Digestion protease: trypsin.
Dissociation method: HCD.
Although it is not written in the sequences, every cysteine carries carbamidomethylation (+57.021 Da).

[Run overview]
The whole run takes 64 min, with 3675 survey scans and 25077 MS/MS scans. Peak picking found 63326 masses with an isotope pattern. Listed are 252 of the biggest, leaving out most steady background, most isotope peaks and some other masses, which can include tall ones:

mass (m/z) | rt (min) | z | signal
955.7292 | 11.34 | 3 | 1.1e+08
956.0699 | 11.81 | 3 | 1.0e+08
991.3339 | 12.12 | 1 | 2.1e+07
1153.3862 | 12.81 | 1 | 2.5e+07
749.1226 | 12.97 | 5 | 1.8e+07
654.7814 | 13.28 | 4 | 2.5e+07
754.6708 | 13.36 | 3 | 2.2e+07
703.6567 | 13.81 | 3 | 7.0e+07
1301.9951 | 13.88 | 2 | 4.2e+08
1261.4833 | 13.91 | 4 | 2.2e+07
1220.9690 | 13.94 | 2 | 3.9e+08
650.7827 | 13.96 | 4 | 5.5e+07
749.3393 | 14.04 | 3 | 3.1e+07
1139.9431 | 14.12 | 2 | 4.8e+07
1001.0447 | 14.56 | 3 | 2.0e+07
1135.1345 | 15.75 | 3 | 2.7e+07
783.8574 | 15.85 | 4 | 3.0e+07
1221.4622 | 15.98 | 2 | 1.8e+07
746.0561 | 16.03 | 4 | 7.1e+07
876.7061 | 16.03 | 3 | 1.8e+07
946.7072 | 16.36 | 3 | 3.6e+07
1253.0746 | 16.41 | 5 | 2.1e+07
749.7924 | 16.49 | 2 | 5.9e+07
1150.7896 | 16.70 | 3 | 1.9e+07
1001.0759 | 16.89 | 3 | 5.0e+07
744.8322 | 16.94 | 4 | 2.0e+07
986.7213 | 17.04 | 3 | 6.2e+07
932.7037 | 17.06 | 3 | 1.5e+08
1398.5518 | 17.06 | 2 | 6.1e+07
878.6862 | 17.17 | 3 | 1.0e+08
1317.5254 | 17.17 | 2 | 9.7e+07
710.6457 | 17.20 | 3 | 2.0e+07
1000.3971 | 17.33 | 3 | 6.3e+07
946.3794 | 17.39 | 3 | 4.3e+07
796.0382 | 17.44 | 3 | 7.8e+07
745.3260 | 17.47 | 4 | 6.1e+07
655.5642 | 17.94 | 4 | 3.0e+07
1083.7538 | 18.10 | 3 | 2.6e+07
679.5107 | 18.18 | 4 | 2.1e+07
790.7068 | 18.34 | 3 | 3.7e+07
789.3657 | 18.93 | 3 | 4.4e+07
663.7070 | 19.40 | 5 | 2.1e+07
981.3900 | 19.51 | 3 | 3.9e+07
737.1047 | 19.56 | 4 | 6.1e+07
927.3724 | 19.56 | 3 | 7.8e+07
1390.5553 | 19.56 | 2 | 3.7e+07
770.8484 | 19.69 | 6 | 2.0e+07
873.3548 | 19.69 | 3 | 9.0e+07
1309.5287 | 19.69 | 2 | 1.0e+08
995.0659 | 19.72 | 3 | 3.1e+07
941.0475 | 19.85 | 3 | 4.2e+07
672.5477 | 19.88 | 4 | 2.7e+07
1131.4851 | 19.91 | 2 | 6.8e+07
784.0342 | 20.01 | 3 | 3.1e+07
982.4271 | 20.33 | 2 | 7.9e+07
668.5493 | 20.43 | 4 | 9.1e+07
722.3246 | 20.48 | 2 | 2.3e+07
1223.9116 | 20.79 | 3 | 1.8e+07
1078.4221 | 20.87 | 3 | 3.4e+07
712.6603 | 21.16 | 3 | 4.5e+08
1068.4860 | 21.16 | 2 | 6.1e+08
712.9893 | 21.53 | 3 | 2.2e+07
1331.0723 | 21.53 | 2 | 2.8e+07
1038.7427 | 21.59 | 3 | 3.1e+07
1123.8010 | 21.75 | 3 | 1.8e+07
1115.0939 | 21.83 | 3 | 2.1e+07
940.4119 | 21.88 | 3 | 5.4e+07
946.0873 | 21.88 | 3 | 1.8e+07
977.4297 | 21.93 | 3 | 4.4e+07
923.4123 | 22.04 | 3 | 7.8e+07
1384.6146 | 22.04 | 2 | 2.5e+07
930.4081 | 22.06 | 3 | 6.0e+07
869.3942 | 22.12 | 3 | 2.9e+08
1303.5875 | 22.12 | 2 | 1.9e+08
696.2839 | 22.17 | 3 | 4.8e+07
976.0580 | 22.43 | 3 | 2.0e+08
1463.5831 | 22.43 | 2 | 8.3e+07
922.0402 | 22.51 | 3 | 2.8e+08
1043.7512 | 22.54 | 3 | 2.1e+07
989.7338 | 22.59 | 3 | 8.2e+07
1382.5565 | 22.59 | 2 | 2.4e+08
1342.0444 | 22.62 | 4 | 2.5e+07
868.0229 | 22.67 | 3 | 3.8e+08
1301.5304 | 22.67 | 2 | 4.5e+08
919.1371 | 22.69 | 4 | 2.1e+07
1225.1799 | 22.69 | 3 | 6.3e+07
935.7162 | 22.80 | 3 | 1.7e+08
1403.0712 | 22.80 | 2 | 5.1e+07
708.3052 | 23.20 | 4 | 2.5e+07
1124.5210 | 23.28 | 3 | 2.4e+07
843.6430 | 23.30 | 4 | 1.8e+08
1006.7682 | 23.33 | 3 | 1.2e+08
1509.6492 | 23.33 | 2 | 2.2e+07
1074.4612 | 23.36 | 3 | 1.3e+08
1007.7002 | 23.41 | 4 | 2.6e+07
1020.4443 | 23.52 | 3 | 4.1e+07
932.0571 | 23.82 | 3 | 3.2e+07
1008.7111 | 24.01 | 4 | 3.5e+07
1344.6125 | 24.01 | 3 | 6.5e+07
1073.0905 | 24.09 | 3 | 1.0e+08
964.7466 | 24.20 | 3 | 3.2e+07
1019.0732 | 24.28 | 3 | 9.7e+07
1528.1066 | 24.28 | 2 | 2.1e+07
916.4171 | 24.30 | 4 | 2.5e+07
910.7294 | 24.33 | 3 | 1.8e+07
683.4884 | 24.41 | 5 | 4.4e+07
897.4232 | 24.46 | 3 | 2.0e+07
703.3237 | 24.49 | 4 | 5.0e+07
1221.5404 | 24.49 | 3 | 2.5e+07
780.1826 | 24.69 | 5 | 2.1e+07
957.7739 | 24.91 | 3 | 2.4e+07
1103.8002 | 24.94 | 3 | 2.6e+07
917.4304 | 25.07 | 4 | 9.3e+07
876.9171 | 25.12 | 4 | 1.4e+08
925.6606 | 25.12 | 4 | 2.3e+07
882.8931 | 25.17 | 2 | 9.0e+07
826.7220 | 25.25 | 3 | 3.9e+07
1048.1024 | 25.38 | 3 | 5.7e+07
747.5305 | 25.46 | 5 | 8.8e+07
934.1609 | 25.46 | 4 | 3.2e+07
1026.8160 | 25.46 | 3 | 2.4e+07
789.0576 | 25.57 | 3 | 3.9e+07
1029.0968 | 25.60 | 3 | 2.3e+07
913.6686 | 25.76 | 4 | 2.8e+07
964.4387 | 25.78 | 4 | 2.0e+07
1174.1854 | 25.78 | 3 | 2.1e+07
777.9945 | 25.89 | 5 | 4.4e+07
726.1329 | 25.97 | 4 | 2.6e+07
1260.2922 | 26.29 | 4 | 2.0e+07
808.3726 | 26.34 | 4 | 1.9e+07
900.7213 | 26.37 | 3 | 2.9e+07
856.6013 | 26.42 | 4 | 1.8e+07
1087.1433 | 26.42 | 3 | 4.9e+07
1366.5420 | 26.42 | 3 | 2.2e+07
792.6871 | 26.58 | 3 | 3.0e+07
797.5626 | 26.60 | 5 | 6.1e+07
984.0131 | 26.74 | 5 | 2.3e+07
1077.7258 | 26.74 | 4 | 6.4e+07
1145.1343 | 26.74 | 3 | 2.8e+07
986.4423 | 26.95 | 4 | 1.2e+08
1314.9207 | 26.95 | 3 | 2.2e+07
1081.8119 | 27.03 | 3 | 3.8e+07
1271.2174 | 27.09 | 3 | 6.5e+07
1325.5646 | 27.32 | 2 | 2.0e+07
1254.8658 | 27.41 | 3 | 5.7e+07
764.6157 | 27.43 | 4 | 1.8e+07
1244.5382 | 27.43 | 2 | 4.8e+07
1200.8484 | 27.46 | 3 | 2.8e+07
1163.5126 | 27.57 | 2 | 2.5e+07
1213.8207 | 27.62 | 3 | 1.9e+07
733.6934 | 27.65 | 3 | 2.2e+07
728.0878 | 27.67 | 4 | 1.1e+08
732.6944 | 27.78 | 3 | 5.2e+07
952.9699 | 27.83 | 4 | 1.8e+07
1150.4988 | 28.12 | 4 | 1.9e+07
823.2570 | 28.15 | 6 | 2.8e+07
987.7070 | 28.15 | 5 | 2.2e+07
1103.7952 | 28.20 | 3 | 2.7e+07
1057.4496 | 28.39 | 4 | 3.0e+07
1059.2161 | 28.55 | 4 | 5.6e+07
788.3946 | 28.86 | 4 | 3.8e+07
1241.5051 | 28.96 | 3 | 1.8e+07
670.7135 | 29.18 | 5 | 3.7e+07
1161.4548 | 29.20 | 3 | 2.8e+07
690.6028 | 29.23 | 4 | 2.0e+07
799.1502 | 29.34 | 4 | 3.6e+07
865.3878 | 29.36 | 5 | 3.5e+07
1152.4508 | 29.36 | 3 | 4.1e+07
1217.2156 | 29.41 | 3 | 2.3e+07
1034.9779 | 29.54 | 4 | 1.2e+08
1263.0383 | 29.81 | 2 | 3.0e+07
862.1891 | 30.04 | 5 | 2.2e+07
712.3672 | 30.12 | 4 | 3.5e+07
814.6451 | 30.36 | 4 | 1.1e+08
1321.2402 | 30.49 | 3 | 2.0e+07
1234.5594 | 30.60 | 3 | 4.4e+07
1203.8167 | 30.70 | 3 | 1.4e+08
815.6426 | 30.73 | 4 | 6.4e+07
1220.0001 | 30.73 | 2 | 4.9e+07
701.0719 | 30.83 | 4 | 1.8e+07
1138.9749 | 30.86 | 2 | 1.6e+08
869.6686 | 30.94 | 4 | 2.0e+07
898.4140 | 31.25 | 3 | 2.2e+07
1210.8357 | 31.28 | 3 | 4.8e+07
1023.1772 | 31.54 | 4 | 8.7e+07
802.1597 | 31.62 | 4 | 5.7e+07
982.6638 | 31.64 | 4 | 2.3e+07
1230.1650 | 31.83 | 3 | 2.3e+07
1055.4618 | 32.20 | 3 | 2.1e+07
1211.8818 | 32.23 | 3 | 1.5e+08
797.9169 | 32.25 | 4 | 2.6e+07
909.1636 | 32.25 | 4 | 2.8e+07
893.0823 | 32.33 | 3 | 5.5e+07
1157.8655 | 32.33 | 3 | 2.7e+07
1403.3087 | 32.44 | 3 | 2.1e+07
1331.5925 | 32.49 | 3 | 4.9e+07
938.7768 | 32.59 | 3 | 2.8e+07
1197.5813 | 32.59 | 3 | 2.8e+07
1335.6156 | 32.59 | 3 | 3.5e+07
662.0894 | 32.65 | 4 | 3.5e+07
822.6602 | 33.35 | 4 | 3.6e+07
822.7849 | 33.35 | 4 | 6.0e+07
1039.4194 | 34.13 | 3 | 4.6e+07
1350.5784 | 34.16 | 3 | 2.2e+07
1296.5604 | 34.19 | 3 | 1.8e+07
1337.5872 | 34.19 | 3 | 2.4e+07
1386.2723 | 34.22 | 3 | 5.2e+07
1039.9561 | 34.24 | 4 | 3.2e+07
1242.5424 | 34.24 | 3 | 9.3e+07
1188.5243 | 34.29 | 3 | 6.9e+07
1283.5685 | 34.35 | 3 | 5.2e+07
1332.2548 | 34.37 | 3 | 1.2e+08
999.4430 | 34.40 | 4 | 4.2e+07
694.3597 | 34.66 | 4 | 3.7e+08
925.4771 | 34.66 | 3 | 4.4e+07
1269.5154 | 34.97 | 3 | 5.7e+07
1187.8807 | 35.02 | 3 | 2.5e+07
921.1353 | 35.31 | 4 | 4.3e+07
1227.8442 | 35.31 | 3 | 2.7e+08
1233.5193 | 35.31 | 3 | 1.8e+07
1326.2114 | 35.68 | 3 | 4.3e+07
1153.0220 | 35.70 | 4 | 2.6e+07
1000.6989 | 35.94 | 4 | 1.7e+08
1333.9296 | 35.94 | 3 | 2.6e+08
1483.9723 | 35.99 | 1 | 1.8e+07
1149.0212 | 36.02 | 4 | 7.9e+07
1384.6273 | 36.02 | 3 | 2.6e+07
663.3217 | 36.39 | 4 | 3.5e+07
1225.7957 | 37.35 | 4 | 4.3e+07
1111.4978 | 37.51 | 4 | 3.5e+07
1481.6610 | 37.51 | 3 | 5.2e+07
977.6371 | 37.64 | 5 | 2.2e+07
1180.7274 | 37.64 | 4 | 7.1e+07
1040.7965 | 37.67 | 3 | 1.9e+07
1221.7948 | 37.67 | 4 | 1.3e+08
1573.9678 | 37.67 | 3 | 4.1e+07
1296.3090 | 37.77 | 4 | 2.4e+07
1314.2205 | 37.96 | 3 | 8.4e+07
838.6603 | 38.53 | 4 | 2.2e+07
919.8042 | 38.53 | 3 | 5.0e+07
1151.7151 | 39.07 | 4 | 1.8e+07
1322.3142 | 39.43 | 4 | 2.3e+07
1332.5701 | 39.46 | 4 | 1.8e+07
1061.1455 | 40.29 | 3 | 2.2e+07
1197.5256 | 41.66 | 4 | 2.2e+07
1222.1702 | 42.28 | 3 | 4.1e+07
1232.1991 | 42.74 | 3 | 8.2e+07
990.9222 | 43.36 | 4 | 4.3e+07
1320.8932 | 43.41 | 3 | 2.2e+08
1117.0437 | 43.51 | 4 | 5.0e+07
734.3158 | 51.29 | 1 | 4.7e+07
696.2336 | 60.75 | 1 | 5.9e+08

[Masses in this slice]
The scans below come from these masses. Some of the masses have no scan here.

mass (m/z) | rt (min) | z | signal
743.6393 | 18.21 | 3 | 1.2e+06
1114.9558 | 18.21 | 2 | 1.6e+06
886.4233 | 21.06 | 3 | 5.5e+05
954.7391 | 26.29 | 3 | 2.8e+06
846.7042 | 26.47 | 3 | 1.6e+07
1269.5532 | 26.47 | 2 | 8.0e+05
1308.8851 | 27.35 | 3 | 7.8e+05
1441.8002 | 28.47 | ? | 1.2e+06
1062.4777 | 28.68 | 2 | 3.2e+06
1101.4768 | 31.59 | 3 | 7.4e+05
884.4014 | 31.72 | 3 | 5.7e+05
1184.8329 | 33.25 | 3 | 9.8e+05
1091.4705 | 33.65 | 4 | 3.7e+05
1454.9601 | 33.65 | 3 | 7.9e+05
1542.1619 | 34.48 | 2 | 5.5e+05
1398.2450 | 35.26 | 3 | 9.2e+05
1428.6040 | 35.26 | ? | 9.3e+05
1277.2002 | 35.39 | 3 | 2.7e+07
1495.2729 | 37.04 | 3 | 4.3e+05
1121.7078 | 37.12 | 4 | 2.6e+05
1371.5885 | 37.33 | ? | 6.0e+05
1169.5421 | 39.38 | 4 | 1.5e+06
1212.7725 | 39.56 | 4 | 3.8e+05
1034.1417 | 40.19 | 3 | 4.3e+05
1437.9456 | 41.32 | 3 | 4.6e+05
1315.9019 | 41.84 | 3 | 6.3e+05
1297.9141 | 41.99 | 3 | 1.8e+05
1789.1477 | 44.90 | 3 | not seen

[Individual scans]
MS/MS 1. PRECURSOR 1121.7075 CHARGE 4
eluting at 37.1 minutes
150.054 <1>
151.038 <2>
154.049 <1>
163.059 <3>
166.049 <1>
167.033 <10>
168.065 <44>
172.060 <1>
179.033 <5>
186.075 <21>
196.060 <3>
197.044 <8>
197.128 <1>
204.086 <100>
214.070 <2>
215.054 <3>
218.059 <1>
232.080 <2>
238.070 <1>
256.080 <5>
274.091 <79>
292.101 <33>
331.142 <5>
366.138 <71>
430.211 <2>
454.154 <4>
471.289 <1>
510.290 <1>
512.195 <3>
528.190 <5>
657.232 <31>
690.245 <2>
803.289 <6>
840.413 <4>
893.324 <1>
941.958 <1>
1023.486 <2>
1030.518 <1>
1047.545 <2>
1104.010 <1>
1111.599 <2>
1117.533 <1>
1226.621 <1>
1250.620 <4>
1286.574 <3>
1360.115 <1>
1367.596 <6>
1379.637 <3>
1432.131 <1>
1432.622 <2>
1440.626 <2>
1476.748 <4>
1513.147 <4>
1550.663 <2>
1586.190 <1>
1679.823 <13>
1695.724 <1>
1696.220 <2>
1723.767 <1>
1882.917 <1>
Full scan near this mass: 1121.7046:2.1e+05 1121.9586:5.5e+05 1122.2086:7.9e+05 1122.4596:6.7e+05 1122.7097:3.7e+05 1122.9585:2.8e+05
Marked peaks: y_9 at 1047.545, b_2 +CG at 218.059, b_3 +L at 331.142, b_4 +V at 430.211, y_9-NH3 at 1030.518, oxonium HexNAc-2H2O at 168.065, oxonium HexNAc-H2O at 186.075, oxonium HexNAc at 204.086, oxonium NeuAc-H2O at 274.091, oxonium NeuAc at 292.101, oxonium HexHexNAc at 366.138, oxonium HexHexNAcFuc at 512.195, oxonium Hex2HexNAc at 528.190, oxonium HexHexNAcNeuAc at 657.232, Y1^2 at 840.413, Y2^2 at 941.958, Y4^2 at 1104.010, Y0 at 1476.748, Y1 at 1679.823, Y2 at 1882.917, int VP at 197.128, int PVLAE at 510.290
Top candidate: CGLVPVLAENYN[Glycan:HexNAc5Hex6Fuc1NeuAc3]K
Confidence: probable
Competing matches: none

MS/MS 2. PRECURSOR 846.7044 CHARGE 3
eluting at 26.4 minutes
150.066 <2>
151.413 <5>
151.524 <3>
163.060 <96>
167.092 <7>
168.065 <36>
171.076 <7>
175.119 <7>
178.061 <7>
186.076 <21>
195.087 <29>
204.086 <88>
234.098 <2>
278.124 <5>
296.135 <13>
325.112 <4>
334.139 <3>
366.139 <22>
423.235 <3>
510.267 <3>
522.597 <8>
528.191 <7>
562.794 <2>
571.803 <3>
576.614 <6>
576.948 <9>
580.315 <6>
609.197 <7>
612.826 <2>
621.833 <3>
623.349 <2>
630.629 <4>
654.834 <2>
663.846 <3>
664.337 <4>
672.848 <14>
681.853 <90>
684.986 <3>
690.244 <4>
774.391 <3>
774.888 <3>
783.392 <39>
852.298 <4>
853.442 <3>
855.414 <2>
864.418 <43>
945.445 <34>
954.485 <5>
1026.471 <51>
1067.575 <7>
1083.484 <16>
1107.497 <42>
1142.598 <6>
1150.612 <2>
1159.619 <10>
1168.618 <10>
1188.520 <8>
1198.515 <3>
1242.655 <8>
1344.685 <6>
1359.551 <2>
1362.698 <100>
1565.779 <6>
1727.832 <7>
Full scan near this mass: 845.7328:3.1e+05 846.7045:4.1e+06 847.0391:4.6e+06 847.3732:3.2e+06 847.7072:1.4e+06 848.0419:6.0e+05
Marked peaks: y_1 +R at 175.119, y_3 +FT at 423.235, b_2 +GH at 195.087, b_3 +T at 296.135, b_5 +LT at 510.267, b_6 +L at 623.349, b_3-H2O at 278.124, a_2 at 167.092, oxonium HexNAc-2H2O at 168.065, oxonium HexNAc-H2O at 186.076, oxonium HexNAc at 204.086, oxonium HexHexNAc at 366.139, Y2^3 at 522.597, oxonium Hex2HexNAc at 528.191, Y3^3 at 576.614, Y0^2 at 580.315, Y4^3 at 630.629, Y1^2 at 681.853, Y2^2 at 783.392, Y3^2 at 864.418, Y4^2 at 945.445, Y5^2 at 1026.471, Y0 at 1159.619, Y1 at 1362.698, Y2 at 1565.779, Y3 at 1727.832, Y3^3 iso1 at 576.948
Top candidate: GHTLTLN[Glycan:HexNAc2Hex6]FTR
Confidence: probable
Competing matches: none

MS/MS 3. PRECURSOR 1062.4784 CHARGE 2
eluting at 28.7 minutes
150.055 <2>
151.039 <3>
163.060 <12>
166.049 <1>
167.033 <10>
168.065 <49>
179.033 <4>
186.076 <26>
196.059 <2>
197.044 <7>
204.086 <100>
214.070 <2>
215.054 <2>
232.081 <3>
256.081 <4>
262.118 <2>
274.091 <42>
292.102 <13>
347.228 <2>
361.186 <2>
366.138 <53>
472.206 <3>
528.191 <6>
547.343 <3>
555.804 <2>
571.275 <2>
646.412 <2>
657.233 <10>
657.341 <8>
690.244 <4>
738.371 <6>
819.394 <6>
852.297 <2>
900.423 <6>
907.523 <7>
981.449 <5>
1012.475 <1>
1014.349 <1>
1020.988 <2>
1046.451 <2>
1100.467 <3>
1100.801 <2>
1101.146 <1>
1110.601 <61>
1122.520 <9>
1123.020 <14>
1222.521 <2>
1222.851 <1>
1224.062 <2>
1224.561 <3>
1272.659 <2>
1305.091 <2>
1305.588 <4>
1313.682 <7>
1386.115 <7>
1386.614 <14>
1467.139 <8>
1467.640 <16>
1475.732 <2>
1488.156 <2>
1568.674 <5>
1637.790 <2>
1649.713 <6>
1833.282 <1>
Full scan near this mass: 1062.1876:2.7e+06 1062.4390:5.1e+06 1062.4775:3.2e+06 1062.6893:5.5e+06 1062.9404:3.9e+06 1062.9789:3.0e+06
Marked peaks: y_3 +TVK at 347.228, y_5 +SL at 547.343, y_6 +V at 646.412, b_2 +FN at 262.118, b_3 +V at 361.186, oxonium HexNAc-2H2O at 168.065, oxonium HexNAc-H2O at 186.076, oxonium HexNAc at 204.086, oxonium HexHexNAc at 366.138, oxonium Hex2HexNAc at 528.191, Y1^2 at 555.804, Y2^2 at 657.341, Y3^2 at 738.371, Y4^2 at 819.394, Y5^2 at 900.423, Y0 at 907.523, Y1 at 1110.601, Y2 at 1313.682, Y3 at 1475.732, Y4 at 1637.790
Top candidate: FNVSLTVK carrying about 1216 Da of N-glycan of unsettled composition
Confidence: probable
Competing matches: none

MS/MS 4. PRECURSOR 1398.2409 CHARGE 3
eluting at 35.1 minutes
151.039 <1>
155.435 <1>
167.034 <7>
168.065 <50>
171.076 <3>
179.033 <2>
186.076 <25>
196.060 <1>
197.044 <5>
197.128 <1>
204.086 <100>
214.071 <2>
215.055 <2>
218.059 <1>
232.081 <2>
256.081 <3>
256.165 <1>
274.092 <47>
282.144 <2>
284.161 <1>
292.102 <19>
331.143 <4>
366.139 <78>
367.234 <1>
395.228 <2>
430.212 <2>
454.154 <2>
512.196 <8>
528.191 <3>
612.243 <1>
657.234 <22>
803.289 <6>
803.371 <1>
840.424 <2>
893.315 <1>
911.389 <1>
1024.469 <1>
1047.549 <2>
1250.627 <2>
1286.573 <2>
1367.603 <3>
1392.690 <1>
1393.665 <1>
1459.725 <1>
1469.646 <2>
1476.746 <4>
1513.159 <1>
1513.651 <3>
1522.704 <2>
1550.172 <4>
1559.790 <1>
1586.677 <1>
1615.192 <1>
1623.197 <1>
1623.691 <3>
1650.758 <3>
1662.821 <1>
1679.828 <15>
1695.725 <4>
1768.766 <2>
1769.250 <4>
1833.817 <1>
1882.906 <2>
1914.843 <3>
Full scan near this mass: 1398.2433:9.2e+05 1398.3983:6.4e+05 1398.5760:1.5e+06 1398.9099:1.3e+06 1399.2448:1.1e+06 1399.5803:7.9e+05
Marked peaks: y_9 at 1047.549, b_2 +CG at 218.059, b_3 +L at 331.143, b_4 +V at 430.212, oxonium HexNAc-2H2O at 168.065, oxonium HexNAc-H2O at 186.076, oxonium HexNAc at 204.086, oxonium NeuAc-H2O at 274.092, oxonium NeuAc at 292.102, oxonium HexHexNAc at 366.139, oxonium HexHexNAcFuc at 512.196, oxonium Hex2HexNAc at 528.191, oxonium HexHexNAcNeuAc at 657.234, Y1^2 at 840.424, Y0 at 1476.746, Y1 at 1679.828, Y2 at 1882.906, int VP at 197.128, int GLVP at 367.234
Top candidate: CGLVPVLAENYN[Glycan:HexNAc5Hex6Fuc1NeuAc2]K
Confidence: probable
Competing matches: none

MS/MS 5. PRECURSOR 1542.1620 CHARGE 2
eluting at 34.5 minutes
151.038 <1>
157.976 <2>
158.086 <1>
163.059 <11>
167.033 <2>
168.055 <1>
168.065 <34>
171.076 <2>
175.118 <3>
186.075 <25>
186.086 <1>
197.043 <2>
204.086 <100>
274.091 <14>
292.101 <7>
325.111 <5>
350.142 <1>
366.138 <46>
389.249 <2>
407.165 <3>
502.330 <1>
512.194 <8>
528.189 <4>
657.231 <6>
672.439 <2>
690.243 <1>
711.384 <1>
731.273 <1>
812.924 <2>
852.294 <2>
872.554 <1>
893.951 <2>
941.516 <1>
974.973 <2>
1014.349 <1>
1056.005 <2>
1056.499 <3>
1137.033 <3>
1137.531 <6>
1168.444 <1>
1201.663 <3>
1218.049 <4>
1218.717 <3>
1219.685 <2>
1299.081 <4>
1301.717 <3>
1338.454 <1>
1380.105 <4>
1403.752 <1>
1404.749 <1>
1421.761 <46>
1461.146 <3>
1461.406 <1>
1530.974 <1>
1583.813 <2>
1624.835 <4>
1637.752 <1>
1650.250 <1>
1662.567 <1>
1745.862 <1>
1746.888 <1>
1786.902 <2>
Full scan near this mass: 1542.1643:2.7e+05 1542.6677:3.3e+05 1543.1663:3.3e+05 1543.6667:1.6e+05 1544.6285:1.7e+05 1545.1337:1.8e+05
Marked peaks: y_1 +R at 175.118, y_3 +LT at 389.249, y_4 +I at 502.330, y_6 +GL at 672.439, y_8 +SL at 872.554, b_9-H2O at 941.516, oxonium HexNAc-2H2O at 168.065, oxonium HexNAc-H2O at 186.075, oxonium HexNAc at 204.086, oxonium HexHexNAc at 366.138, oxonium HexHexNAcFuc at 512.194, oxonium Hex2HexNAc at 528.189, Y2+Fuc^2 at 893.951, Y1+Fuc at 1583.813, Y2+Fuc at 1786.902
Top candidate: TNM[Oxidation]SLGLILTR carrying about 1849 Da of N-glycan of unsettled composition
Confidence: probable
Competing matches: none

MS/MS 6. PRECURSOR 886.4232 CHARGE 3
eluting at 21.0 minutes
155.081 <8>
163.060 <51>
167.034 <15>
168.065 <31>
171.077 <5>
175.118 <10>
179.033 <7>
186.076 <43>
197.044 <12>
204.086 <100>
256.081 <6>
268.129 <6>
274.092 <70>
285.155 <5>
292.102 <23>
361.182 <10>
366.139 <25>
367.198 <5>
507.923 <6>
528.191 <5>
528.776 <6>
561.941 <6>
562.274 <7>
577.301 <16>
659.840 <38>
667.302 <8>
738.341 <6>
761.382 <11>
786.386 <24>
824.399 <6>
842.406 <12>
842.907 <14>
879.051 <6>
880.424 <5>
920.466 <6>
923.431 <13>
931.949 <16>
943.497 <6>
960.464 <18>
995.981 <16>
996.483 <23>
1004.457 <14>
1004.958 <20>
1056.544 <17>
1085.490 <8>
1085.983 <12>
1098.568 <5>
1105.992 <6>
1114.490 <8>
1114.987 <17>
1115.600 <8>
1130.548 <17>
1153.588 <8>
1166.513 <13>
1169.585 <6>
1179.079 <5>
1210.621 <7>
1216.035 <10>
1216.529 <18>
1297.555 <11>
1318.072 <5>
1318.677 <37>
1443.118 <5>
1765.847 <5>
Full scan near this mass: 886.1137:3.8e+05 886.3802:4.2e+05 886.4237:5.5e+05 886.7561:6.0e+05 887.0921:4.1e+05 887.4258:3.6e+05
Marked peaks: y_1 +R at 175.118, y_3 +GE at 361.182, y_9 at 943.497, y_10 +P[Oxidation] at 1056.544, y_10^2 at 528.776, y_11 +P at 1153.588, y_11^2 at 577.301, y_12 +G at 1210.621, y_19 at 1765.847, y_20^2 +P at 931.949, y_21^2 +G at 960.464, y_22^2 +A at 995.981, y_25^2 +P[Oxidation]GV at 1130.548, y_26^2 +P at 1179.079, y_28^3 +GG at 824.399, b_8 at 667.302, b_9 +A at 738.341, y_20-NH3^2 at 923.431, p-H2O^3 at 880.424, int GPP[Oxidation] at 268.129, int QGV at 285.155, int PP[Oxidation]GV at 367.198, y_22^2 iso1 at 996.483
Top candidate: GEGGPP[Oxidation]GVAGPP[Oxidation]GGSGP[Oxidation]AGPP[Oxidation]GP[Oxidation]QGVKGER
Confidence: outside chance
Competing matches: GEGGPP[Oxidation]GVAGP[Oxidation]P[Oxidation]GGSGPAGPP[Oxidation]GP[Oxidation]QGVKGER, outside chance

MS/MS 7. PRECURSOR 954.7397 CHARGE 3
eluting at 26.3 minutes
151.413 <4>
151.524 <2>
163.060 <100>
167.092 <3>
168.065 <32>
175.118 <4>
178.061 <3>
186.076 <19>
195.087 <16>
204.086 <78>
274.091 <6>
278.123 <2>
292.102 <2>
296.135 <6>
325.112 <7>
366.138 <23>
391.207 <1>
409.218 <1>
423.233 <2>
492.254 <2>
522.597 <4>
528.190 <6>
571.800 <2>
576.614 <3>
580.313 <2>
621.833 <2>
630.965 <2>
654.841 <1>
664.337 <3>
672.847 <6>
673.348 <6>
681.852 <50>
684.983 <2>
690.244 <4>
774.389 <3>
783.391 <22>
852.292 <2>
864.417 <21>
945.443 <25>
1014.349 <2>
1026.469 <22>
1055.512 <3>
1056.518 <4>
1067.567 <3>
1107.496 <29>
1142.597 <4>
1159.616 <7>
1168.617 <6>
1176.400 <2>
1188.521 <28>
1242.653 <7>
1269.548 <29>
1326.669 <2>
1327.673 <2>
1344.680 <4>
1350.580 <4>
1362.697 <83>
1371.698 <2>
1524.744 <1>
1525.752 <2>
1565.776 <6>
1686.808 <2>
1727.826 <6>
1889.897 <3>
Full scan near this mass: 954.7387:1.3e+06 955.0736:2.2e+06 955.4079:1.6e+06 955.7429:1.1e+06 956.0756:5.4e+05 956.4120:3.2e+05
Marked peaks: y_1 +R at 175.118, y_3 +FT at 423.233, b_2 +GH at 195.087, b_3 +T at 296.135, b_4 +L at 409.218, b_3-H2O at 278.123, b_4-H2O at 391.207, b_5-H2O at 492.254, a_2 at 167.092, oxonium HexNAc-2H2O at 168.065, oxonium HexNAc-H2O at 186.076, oxonium HexNAc at 204.086, oxonium HexHexNAc at 366.138, Y2^3 at 522.597, oxonium Hex2HexNAc at 528.190, Y3^3 at 576.614, Y0^2 at 580.313, Y1^2 at 681.852, Y2^2 at 783.391, Y3^2 at 864.417, Y4^2 at 945.443, Y5^2 at 1026.469, Y0 at 1159.616, Y1 at 1362.697, Y2 at 1565.776, Y3 at 1727.826
Top candidate: GHTLTLNFTR with an N-glycan of about 1703 Da, composition not settled
Confidence: probable
Competing matches: none

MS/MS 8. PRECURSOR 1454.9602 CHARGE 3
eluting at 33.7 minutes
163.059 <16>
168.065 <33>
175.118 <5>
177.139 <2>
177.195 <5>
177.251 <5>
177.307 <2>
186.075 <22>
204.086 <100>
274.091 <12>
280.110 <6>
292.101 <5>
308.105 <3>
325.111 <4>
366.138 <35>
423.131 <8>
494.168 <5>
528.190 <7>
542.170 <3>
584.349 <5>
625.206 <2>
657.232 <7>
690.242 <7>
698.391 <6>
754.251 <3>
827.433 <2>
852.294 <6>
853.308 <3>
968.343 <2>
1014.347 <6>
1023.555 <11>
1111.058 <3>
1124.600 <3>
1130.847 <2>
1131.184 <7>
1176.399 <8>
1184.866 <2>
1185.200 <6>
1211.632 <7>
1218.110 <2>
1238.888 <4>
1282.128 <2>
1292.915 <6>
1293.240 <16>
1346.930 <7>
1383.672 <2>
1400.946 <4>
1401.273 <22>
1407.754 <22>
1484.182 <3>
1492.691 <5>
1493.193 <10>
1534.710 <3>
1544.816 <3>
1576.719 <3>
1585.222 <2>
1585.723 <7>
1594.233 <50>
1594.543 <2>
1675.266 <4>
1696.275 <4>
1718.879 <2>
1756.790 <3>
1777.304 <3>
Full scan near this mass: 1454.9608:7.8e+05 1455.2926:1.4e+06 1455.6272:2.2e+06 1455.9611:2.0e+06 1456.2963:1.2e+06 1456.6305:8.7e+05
Marked peaks: y_1 +R at 175.118, y_5 at 584.349, y_6 +N at 698.391, y_7 +E at 827.433, y_9 +PV at 1023.555, y_10 +T at 1124.600, y_11 +S at 1211.632, y_13 +PV at 1407.754, y_14 +H at 1544.816, y_16 +SS at 1718.879, b_2 +CF at 308.105, b_3 +D at 423.131, b_4 +A at 494.168, b_5 +M at 625.206, b_6 +E at 754.251, b_8 +VD at 968.343, a_2 at 280.110, oxonium HexNAc-2H2O at 168.065, oxonium HexNAc-H2O at 186.075, oxonium HexNAc at 204.086, oxonium HexHexNAc at 366.138, oxonium Hex2HexNAc at 528.190, Y2^3 at 1130.847, Y3^3 at 1184.866, Y4^3 at 1238.888, Y0^2 at 1492.691, Y1^2 at 1594.233, Y2^3 iso1 at 1131.184, Y3^3 iso1 at 1185.200, Y0^2 iso1 at 1493.193
Top candidate: CFDAMEVDALNSSHPVSTPVENPAQIR carrying about 1378 Da of N-glycan of unsettled composition
Confidence: probable
Competing matches: none

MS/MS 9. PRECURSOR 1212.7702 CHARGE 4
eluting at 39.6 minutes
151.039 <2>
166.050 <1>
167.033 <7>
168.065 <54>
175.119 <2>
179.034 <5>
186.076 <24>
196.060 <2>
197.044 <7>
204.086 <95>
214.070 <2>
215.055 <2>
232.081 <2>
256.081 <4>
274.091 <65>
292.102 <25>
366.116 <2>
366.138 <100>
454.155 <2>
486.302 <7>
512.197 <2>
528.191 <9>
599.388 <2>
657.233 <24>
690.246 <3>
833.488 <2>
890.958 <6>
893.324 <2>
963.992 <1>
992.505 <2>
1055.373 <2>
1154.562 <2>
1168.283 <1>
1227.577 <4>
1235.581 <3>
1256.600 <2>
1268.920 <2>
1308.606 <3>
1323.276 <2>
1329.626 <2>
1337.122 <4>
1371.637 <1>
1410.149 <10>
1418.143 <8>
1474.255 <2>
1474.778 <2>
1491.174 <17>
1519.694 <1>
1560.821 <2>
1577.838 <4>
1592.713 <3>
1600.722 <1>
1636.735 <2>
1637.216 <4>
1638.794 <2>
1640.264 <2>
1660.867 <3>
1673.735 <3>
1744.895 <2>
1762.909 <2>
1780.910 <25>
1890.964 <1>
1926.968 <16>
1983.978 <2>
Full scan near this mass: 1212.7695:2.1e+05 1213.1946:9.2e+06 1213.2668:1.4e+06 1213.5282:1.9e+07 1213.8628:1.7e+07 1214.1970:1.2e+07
Marked peaks: y_1 +R at 175.119, y_4 +PTL at 486.302, y_5 +L at 599.388, y_7 +SF at 833.488, oxonium HexNAc-2H2O at 168.065, oxonium HexNAc-H2O at 186.076, oxonium HexNAc at 204.086, oxonium NeuAc-H2O at 274.091, oxonium NeuAc at 292.102, oxonium HexHexNAc at 366.138, oxonium HexHexNAcFuc at 512.197, oxonium Hex2HexNAc at 528.191, oxonium HexHexNAcNeuAc at 657.233, Y1^2 at 890.958, Y1+Fuc^2 at 963.992, Y2^2 at 992.505, Y4^2 at 1154.562, Y5^2 at 1235.581, Y0 at 1577.838, Y1 at 1780.910, Y1+Fuc at 1926.968, Y2 at 1983.978
Top candidate: MIENGSLSFLPTLR with an N-glycan of about 3268 Da, composition not settled, taking the precursor as the M+2 isotope peak
Confidence: probable
Competing matches: none

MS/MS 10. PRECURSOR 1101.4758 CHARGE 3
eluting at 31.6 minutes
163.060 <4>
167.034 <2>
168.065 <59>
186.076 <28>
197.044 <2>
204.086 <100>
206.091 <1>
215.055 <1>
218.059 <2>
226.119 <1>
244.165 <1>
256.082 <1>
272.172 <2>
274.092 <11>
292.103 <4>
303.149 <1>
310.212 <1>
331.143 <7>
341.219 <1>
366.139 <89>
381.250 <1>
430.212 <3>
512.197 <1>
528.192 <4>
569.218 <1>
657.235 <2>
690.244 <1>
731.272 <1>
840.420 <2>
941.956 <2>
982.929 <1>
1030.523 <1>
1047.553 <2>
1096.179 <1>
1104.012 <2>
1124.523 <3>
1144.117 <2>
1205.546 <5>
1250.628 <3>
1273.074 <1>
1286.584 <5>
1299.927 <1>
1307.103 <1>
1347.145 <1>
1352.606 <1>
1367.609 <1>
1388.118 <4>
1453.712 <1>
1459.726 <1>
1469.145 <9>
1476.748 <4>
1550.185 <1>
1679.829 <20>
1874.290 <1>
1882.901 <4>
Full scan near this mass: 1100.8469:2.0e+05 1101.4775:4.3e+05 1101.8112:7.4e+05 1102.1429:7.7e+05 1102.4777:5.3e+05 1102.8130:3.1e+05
Marked peaks: y_9 at 1047.553, b_2 +CG at 218.059, b_3 +L at 331.143, b_4 +V at 430.212, y_9-NH3 at 1030.523, a_3 at 303.149, oxonium HexNAc-2H2O at 168.065, oxonium HexNAc-H2O at 186.076, oxonium HexNAc at 204.086, oxonium HexHexNAc at 366.139, oxonium Hex2HexNAc at 528.192, Y1^2 at 840.420, Y2^2 at 941.956, Y4^2 at 1104.012, Y0 at 1476.748, Y1 at 1679.829, Y2 at 1882.901, int LVP at 310.212, int PVLA at 381.250
Top candidate: CGLVPVLAENYNK plus an N-glycan near 1826 Da; its composition is open
Confidence: probable
Competing matches: none

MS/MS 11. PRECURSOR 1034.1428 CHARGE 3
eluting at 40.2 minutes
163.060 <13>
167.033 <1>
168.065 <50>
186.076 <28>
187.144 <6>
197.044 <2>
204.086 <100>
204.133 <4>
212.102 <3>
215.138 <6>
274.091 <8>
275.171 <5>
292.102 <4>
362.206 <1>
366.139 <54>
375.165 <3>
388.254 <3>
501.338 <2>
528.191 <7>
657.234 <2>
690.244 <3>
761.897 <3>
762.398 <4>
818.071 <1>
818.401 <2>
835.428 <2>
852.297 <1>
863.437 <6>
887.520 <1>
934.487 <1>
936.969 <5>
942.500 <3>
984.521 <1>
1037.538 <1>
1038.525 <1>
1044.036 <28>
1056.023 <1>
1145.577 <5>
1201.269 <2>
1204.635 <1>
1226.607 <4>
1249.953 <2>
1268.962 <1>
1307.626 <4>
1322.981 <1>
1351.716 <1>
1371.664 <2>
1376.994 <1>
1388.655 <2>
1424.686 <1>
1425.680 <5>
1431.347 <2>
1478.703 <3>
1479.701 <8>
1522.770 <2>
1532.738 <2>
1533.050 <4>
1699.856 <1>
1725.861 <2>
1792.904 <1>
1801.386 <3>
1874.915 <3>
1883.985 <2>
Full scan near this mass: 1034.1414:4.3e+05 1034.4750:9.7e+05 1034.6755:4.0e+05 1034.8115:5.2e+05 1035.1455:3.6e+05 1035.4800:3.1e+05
Marked peaks: y_2 +GK at 204.133, y_3 +A at 275.171, y_4 +I at 388.254, y_5 +I at 501.338, y_9 at 887.520, y_14^2 at 761.897, y_15^2 +F at 835.428, b_2 +TL at 215.138, b_3 +F at 362.206, b_13-NH3 at 1479.701, a_2 at 187.144, oxonium HexNAc-2H2O at 168.065, oxonium HexNAc-H2O at 186.076, oxonium HexNAc at 204.086, oxonium HexHexNAc at 366.139, oxonium Hex2HexNAc at 528.191, Y3^3 at 818.071, Y0^2 at 942.500, Y1^2 at 1044.036, Y2^2 at 1145.577, Y3^2 at 1226.607, Y4^2 at 1307.626, Y5^2 at 1388.655, Y0 at 1883.985, int PN at 212.102, int PNY at 375.165, y_14^2 iso1 at 762.398, Y3^3 iso1 at 818.401
Top candidate: TLFPNYFNGSEIIIAGK carrying about 1216 Da of N-glycan of unsettled composition
Confidence: probable
Competing matches: none

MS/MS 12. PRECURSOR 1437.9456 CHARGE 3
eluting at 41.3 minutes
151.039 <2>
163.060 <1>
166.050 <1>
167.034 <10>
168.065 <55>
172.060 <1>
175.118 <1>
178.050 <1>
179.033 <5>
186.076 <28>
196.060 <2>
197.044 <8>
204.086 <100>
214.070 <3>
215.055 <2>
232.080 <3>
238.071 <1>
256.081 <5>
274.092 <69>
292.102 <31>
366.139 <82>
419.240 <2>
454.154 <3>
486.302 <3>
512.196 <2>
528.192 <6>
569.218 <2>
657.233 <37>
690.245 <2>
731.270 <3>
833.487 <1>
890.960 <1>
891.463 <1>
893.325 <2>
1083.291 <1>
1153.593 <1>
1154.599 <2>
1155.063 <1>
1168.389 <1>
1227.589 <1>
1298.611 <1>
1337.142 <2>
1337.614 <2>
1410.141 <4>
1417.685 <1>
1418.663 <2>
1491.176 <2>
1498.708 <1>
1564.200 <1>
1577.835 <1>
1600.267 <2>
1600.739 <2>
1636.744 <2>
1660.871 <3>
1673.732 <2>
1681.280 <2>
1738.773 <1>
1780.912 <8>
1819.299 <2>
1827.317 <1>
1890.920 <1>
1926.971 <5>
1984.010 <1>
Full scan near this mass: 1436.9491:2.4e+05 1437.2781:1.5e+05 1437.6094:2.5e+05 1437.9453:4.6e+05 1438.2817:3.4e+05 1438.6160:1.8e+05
Marked peaks: y_1 +R at 175.118, y_4 +PTL at 486.302, y_7 +SFL at 833.487, oxonium HexNAc-2H2O at 168.065, oxonium HexNAc-H2O at 186.076, oxonium HexNAc at 204.086, oxonium NeuAc-H2O at 274.092, oxonium NeuAc at 292.102, oxonium HexHexNAc at 366.139, oxonium HexHexNAcFuc at 512.196, oxonium Hex2HexNAc at 528.192, oxonium HexHexNAcNeuAc at 657.233, Y1^2 at 890.960, Y0 at 1577.835, Y1 at 1780.912, Y1+Fuc at 1926.971, Y2 at 1984.010, Y1^2 iso1 at 891.463
Top candidate: MIENGSLSFLPTLR carrying about 2733 Da of N-glycan of unsettled composition, taking the precursor as the M+1 isotope peak
Confidence: probable
Competing matches: none

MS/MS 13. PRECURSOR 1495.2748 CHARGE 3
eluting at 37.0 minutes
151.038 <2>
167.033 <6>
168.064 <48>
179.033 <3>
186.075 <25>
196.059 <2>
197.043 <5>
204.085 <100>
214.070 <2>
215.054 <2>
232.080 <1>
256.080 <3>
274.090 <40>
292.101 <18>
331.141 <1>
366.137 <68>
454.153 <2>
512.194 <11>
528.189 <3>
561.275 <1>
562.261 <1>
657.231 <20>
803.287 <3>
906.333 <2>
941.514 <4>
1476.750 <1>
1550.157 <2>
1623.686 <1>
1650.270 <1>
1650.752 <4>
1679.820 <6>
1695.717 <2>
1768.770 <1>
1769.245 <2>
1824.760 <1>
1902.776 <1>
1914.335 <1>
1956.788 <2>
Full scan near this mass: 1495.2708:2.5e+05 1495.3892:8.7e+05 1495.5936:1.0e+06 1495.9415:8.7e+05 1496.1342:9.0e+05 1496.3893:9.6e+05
Marked peaks: nothing assigned
Top candidate: unknown

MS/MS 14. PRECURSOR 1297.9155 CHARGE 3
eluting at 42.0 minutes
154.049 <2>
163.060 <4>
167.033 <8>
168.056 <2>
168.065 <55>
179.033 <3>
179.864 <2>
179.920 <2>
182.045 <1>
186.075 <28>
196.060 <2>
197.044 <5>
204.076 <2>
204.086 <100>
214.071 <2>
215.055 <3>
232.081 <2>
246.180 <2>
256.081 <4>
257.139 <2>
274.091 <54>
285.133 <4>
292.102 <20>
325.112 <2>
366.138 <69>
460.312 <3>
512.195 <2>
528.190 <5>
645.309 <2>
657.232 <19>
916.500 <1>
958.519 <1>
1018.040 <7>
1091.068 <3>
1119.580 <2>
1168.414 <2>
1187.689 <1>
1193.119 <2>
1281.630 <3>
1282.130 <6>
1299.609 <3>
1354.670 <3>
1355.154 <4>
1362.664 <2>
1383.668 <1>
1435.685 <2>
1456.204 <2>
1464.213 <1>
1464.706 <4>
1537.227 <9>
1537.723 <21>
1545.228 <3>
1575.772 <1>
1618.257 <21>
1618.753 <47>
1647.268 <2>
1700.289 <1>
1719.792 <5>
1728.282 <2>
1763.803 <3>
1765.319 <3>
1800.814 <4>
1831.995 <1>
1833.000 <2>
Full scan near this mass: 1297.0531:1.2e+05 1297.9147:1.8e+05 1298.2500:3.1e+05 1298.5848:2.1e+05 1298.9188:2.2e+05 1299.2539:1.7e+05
Marked peaks: y_2 +VK at 246.180, y_4 +TI at 460.312, y_11 at 1187.689, b_2 +HF at 285.133, b_5 +FNV at 645.309, b_12-H2O at 1354.670, a_2 at 257.139, oxonium HexNAc-2H2O at 168.065, oxonium HexNAc-H2O at 186.075, oxonium HexNAc at 204.086, oxonium NeuAc-H2O at 274.091, oxonium NeuAc at 292.102, oxonium HexHexNAc at 366.138, oxonium HexHexNAcFuc at 512.195, oxonium Hex2HexNAc at 528.190, oxonium HexHexNAcNeuAc at 657.232, Y0^2 at 916.500, Y1^2 at 1018.040, Y1+Fuc^2 at 1091.068, Y2^2 at 1119.580, Y4^2 at 1281.630, Y5^2 at 1362.664, Y0 at 1831.995, Y4^2 iso1 at 1282.130, Y0 iso1 at 1833.000
Top candidate: HFFN[Glycan:HexNAc4Hex5Fuc1NeuAc1]VSDELALVTIVK
Confidence: probable
Competing matches: none

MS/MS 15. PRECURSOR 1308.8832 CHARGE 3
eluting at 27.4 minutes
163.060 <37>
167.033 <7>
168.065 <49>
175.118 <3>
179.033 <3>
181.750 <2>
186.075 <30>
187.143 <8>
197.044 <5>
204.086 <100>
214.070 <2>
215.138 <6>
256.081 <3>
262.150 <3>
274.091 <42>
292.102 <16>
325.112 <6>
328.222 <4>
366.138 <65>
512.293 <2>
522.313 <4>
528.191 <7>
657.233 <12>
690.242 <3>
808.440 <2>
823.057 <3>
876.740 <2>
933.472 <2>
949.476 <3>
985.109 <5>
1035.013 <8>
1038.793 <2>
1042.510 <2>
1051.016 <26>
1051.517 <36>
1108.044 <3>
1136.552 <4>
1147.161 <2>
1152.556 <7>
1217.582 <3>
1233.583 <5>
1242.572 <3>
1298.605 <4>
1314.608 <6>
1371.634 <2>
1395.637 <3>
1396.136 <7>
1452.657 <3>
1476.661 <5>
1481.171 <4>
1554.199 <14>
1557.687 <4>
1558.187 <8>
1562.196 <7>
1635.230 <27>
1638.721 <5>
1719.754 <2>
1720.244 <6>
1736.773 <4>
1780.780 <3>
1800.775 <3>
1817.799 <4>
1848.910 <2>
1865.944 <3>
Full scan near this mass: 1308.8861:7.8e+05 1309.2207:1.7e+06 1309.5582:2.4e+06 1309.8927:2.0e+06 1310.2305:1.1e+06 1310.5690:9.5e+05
Marked peaks: y_1 +R at 175.118, y_2 +S at 262.150, y_4 +HI at 512.293, b_2 +TI at 215.138, b_3 +L at 328.222, a_2 at 187.143, oxonium HexNAc-2H2O at 168.065, oxonium HexNAc-H2O at 186.075, oxonium HexNAc at 204.086, oxonium HexHexNAc at 366.138, oxonium Hex2HexNAc at 528.191, Y4^3 at 876.740, Y0^2 at 949.476, Y1^2 at 1051.016, Y2^2 at 1152.556, Y3^2 at 1233.583, Y4^2 at 1314.608, Y5^2 at 1395.637, Y1^2 iso1 at 1051.517, Y5^2 iso1 at 1396.136
Top candidate: TILVDNNTWNNTHISR plus an N-glycan near 2027 Da; its composition is open
Confidence: probable
Competing matches: none

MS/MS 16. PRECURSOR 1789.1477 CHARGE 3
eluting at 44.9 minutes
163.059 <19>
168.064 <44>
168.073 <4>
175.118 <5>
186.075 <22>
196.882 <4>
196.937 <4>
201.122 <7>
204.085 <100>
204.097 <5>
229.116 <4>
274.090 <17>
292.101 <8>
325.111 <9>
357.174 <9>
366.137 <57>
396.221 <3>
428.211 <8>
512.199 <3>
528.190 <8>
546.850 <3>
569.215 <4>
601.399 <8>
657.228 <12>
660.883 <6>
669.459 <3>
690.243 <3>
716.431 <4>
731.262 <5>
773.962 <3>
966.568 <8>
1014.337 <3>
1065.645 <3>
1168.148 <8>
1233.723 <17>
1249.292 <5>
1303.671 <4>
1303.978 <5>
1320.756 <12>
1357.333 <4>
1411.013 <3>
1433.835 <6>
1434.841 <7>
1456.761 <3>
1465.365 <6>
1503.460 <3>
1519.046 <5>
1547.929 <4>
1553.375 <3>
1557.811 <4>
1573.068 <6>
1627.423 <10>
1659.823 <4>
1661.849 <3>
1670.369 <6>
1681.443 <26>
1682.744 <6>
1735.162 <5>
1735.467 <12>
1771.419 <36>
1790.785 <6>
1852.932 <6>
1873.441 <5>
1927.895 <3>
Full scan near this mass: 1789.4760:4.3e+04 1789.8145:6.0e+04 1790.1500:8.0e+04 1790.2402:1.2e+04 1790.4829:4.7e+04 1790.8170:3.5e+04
Marked peaks: y_1 +R at 175.118, y_5 at 601.399, y_6 +D at 716.431, y_8 +HL at 966.568, y_9 +V at 1065.645, y_11 +PA at 1233.723, y_12 +S at 1320.756, y_12^2 at 660.883, y_13 +L at 1433.835, y_14^2 +I at 773.962, b_2 +DL at 229.116, b_3 +Q at 357.174, b_4 +A at 428.211, a_2 at 201.122, oxonium HexNAc-2H2O at 168.064, oxonium HexNAc-H2O at 186.075, oxonium HexNAc at 204.085, oxonium HexHexNAc at 366.137, oxonium Hex2HexNAc at 528.190, Y5^3 at 1411.013, Y1^2 at 1771.419, int PLGQ at 396.221, y_13 iso1 at 1434.841
Top candidate: DLQAPLGQSFSCSNSSIILSPAVHLDLLSLR carrying about 2027 Da of N-glycan of unsettled composition
Confidence: probable
Competing matches: none

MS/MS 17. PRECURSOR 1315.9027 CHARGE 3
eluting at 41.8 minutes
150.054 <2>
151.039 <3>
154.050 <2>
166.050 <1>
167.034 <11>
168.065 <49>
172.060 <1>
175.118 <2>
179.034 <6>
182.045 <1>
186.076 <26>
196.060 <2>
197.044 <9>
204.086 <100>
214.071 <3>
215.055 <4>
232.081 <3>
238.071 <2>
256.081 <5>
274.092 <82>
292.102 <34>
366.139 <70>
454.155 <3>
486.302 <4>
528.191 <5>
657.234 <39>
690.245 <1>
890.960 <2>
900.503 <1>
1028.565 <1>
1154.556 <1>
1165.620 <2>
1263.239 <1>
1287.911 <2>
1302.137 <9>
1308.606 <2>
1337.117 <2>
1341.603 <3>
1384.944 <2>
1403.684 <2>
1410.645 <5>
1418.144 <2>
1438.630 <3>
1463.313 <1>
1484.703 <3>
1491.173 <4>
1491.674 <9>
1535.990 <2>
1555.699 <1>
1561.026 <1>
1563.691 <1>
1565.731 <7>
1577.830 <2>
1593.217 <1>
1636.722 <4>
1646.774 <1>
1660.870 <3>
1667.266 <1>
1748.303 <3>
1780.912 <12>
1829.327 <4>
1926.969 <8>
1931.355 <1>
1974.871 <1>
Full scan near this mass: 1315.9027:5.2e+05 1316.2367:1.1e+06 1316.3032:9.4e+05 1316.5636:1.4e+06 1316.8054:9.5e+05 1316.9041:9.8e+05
Marked peaks: nothing assigned
Top candidate: unassigned

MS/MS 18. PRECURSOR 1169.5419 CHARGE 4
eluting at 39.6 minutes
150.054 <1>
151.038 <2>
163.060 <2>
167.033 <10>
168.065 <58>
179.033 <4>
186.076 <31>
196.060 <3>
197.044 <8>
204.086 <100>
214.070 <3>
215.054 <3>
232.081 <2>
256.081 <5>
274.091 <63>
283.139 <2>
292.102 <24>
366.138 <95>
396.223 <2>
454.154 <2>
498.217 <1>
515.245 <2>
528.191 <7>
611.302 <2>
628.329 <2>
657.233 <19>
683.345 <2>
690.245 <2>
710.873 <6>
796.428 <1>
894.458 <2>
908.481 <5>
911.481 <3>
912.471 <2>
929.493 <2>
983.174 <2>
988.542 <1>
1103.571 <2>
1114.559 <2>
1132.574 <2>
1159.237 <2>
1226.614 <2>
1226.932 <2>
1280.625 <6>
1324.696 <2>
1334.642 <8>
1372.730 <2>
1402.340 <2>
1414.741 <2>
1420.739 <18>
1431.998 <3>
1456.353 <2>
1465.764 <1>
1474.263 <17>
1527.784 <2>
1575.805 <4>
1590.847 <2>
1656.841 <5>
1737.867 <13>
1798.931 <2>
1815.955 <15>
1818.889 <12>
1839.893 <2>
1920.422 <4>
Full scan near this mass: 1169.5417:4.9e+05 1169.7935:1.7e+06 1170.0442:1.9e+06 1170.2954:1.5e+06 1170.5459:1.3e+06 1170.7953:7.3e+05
Marked peaks: y_6 at 683.345, y_7 +L at 796.428, y_13 at 1420.739, y_13^2 at 710.873, y_15 +GL at 1590.847, y_17 +PQ at 1815.955, y_17^2 at 908.481, b_5 at 515.245, b_6 +I at 628.329, b_9 +TSI at 929.493, b_13 at 1324.696, y_17-NH3 at 1798.931, b_5-NH3 at 498.217, b_6-NH3 at 611.302, b_9-H2O at 911.481, b_9-NH3 at 912.471, oxonium HexNAc-2H2O at 168.065, oxonium HexNAc-H2O at 186.076, oxonium HexNAc at 204.086, oxonium HexHexNAc at 366.138, oxonium Hex2HexNAc at 528.191, Y1^3 at 983.174, Y0^2 at 1372.730, Y1^2 at 1474.263, Y2^2 at 1575.805, Y3^2 at 1656.841, Y4^2 at 1737.867, Y5^2 at 1818.889, int PQG at 283.139, int IPQG at 396.223
Top candidate: IADTNITSIPQGLPPSLTELHLDGNK with an N-glycan of about 1931 Da, composition not settled
Confidence: probable
Competing matches: none

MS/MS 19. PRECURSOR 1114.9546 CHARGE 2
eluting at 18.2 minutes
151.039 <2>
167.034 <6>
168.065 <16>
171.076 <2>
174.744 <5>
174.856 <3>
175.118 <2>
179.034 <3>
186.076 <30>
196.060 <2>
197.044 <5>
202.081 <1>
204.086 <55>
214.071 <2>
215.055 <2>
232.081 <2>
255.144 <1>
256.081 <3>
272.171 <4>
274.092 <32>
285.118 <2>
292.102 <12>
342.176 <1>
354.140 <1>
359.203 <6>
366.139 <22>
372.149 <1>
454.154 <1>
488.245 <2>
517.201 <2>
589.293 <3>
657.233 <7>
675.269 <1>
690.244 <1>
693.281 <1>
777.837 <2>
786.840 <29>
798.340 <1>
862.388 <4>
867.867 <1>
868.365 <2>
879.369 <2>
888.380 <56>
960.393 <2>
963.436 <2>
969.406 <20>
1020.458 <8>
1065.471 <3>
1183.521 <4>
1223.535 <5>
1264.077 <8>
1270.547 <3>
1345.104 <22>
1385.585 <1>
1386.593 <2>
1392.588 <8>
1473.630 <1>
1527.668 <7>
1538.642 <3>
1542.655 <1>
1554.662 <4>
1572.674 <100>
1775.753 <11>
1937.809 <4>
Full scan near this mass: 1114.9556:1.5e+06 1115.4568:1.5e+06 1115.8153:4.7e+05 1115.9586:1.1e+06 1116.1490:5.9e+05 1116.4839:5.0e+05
Marked peaks: y_1 +R at 175.118, y_2 +P at 272.171, y_3 +S at 359.203, y_4 +E at 488.245, y_5 +T at 589.293, y_8 +GSE at 862.388, y_9 +T at 963.436, y_10 +G at 1020.458, y_11 +Y at 1183.521, y_12 +S at 1270.547, b_3 +GGS at 202.081, y_2-NH3 at 255.144, y_3-NH3 at 342.176, b_4-H2O at 285.118, b_5-H2O at 372.149, b_8-H2O at 693.281, oxonium HexNAc-2H2O at 168.065, oxonium HexNAc-H2O at 186.076, oxonium HexNAc at 204.086, oxonium NeuAc-H2O at 274.092, oxonium NeuAc at 292.102, oxonium HexHexNAc at 366.139, oxonium HexHexNAcNeuAc at 657.233, Y0^2 at 786.840, Y1^2 at 888.380, Y0 at 1572.674, Y1 at 1775.753
Top candidate: GGSTSYGTGSETESPR + O-linked sugar of composition HexNAc1Hex1NeuAc1 (+656.228 Da) (site open)
Confidence: probable
Competing matches: none

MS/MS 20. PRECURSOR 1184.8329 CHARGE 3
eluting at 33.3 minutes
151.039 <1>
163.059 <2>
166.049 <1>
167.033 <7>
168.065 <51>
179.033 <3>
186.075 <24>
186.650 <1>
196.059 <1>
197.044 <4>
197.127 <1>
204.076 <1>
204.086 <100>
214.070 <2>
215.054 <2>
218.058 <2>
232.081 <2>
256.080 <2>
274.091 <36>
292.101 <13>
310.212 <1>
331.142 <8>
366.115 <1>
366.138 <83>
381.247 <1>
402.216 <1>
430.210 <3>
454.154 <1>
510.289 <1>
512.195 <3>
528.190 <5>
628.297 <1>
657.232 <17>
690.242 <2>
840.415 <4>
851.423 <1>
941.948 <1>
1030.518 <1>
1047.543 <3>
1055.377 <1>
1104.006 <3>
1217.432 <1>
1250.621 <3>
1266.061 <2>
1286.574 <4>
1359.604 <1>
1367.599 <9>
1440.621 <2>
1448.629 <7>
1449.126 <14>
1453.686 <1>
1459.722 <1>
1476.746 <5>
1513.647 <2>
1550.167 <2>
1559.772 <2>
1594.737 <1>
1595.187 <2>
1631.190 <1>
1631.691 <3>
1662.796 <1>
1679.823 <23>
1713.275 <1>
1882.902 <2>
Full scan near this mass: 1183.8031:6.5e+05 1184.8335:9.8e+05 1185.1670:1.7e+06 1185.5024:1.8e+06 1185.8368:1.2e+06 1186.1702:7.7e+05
Marked peaks: y_7 at 851.423, y_9 +PV at 1047.543, b_2 +CG at 218.058, b_3 +L at 331.142, b_4 +V at 430.210, y_9-NH3 at 1030.518, a_4 at 402.216, oxonium HexNAc-2H2O at 168.065, oxonium HexNAc-H2O at 186.075, oxonium HexNAc at 204.086, oxonium NeuAc-H2O at 274.091, oxonium NeuAc at 292.101, oxonium HexHexNAc at 366.138, oxonium Hex2HexNAc at 528.190, oxonium HexHexNAcNeuAc at 657.232, Y1^2 at 840.415, Y2^2 at 941.948, Y4^2 at 1104.006, Y0 at 1476.746, Y1 at 1679.823, Y2 at 1882.902, int VP at 197.127, int LVP at 310.212, int PVLA at 381.247, int PVLAE at 510.289
Top candidate: CGLVPVLAENYNK, glycosylated (about 2076 Da of glycan, composition uncertain)
Confidence: probable
Competing matches: none

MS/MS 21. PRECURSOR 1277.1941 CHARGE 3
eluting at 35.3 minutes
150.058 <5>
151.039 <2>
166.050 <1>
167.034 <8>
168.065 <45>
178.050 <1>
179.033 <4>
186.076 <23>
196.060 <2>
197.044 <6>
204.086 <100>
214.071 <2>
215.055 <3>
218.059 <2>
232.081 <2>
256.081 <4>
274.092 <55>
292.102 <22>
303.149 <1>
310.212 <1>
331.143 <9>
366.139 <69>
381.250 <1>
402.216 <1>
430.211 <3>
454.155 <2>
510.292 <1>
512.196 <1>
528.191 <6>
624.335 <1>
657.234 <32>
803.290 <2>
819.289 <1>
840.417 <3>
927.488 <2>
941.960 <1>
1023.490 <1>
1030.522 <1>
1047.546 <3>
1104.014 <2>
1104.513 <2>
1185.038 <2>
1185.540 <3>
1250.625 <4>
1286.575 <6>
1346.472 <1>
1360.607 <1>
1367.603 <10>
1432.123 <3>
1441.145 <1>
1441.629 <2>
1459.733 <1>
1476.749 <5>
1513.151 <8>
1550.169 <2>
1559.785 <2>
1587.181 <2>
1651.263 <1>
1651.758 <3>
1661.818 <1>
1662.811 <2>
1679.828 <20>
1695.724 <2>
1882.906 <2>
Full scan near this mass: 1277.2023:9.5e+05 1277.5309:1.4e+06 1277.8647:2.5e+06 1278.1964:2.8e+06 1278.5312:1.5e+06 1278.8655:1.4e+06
Marked peaks: y_9 at 1047.546, b_2 +CG at 218.059, b_3 +L at 331.143, b_4 +V at 430.211, y_9-NH3 at 1030.522, a_3 at 303.149, a_4 at 402.216, oxonium HexNAc-2H2O at 168.065, oxonium HexNAc-H2O at 186.076, oxonium HexNAc at 204.086, oxonium NeuAc-H2O at 274.092, oxonium NeuAc at 292.102, oxonium HexHexNAc at 366.139, oxonium HexHexNAcFuc at 512.196, oxonium Hex2HexNAc at 528.191, oxonium HexHexNAcNeuAc at 657.234, Y1^2 at 840.417, Y2^2 at 941.960, Y4^2 at 1104.014, Y5^2 at 1185.038, Y0 at 1476.749, Y1 at 1679.828, Y2 at 1882.906, int LVP at 310.212, int PVLA at 381.250, int PVLAE at 510.292, int PVLAEN at 624.335, Y4^2 iso1 at 1104.513, Y5^2 iso1 at 1185.540
Top candidate: CGLVPVLAENYN[Glycan:HexNAc4Hex5Fuc1NeuAc2]K at M+2
Confidence: probable
Competing matches: none

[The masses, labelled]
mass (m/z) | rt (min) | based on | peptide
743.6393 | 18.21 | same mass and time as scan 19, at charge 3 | GGSTSYGTGSETESPR plus O-linked sugar of composition HexNAc1Hex1NeuAc1 (+656.228 Da), site not determined
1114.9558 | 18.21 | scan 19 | GGSTSYGTGSETESPR with O-linked sugar of composition HexNAc1Hex1NeuAc1 (+656.228 Da); the site is not settled
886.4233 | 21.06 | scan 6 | GEGGPP[Oxidation]GVAGPP[Oxidation]GGSGP[Oxidation]AGPP[Oxidation]GP[Oxidation]QGVKGER (only a guess)
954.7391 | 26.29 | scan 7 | GHTLTLNFTR with an N-glycan of about 1703 Da, composition not settled
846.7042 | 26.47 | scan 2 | GHTLTLN[Glycan:HexNAc2Hex6]FTR
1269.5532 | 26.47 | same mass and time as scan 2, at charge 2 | GHTLTLN[Glycan:HexNAc2Hex6]FTR
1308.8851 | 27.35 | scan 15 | TILVDNNTWNNTHISR, glycosylated (about 2027 Da of glycan, composition uncertain)
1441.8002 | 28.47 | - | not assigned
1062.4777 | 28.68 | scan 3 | FNVSLTVK plus an N-glycan near 1216 Da; its composition is open
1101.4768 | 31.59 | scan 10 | CGLVPVLAENYNK, glycosylated (about 1826 Da of glycan, composition uncertain)
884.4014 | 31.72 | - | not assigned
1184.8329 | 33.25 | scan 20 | CGLVPVLAENYNK, glycosylated (about 2076 Da of glycan, composition uncertain)
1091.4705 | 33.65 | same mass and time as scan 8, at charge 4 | CFDAMEVDALNSSHPVSTPVENPAQIR, glycosylated (about 1378 Da of glycan, composition uncertain)
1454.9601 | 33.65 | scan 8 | CFDAMEVDALNSSHPVSTPVENPAQIR plus an N-glycan near 1378 Da; its composition is open
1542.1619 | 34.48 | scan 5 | TNM[Oxidation]SLGLILTR, glycosylated (about 1849 Da of glycan, composition uncertain)
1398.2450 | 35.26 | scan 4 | CGLVPVLAENYN[Glycan:HexNAc5Hex6Fuc1NeuAc2]K
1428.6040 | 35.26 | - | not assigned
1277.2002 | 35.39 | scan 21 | CGLVPVLAENYN[Glycan:HexNAc4Hex5Fuc1NeuAc2]K at M+2
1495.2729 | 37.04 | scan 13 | not assigned
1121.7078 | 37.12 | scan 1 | CGLVPVLAENYN[Glycan:HexNAc5Hex6Fuc1NeuAc3]K
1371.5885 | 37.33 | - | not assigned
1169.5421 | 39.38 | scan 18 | IADTNITSIPQGLPPSLTELHLDGNK plus an N-glycan near 1931 Da; its composition is open
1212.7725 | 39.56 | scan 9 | MIENGSLSFLPTLR, glycosylated (about 3268 Da of glycan, composition uncertain), taking the precursor as the M+2 isotope peak
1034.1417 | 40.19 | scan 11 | TLFPNYFNGSEIIIAGK plus an N-glycan near 1216 Da; its composition is open
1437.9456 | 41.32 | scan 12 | MIENGSLSFLPTLR plus an N-glycan near 2733 Da; its composition is open, taking the precursor as the M+1 isotope peak
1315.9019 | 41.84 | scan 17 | not assigned
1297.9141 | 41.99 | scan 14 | HFFN[Glycan:HexNAc4Hex5Fuc1NeuAc1]VSDELALVTIVK
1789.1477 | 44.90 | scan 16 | DLQAPLGQSFSCSNSSIILSPAVHLDLLSLR plus an N-glycan near 2027 Da; its composition is open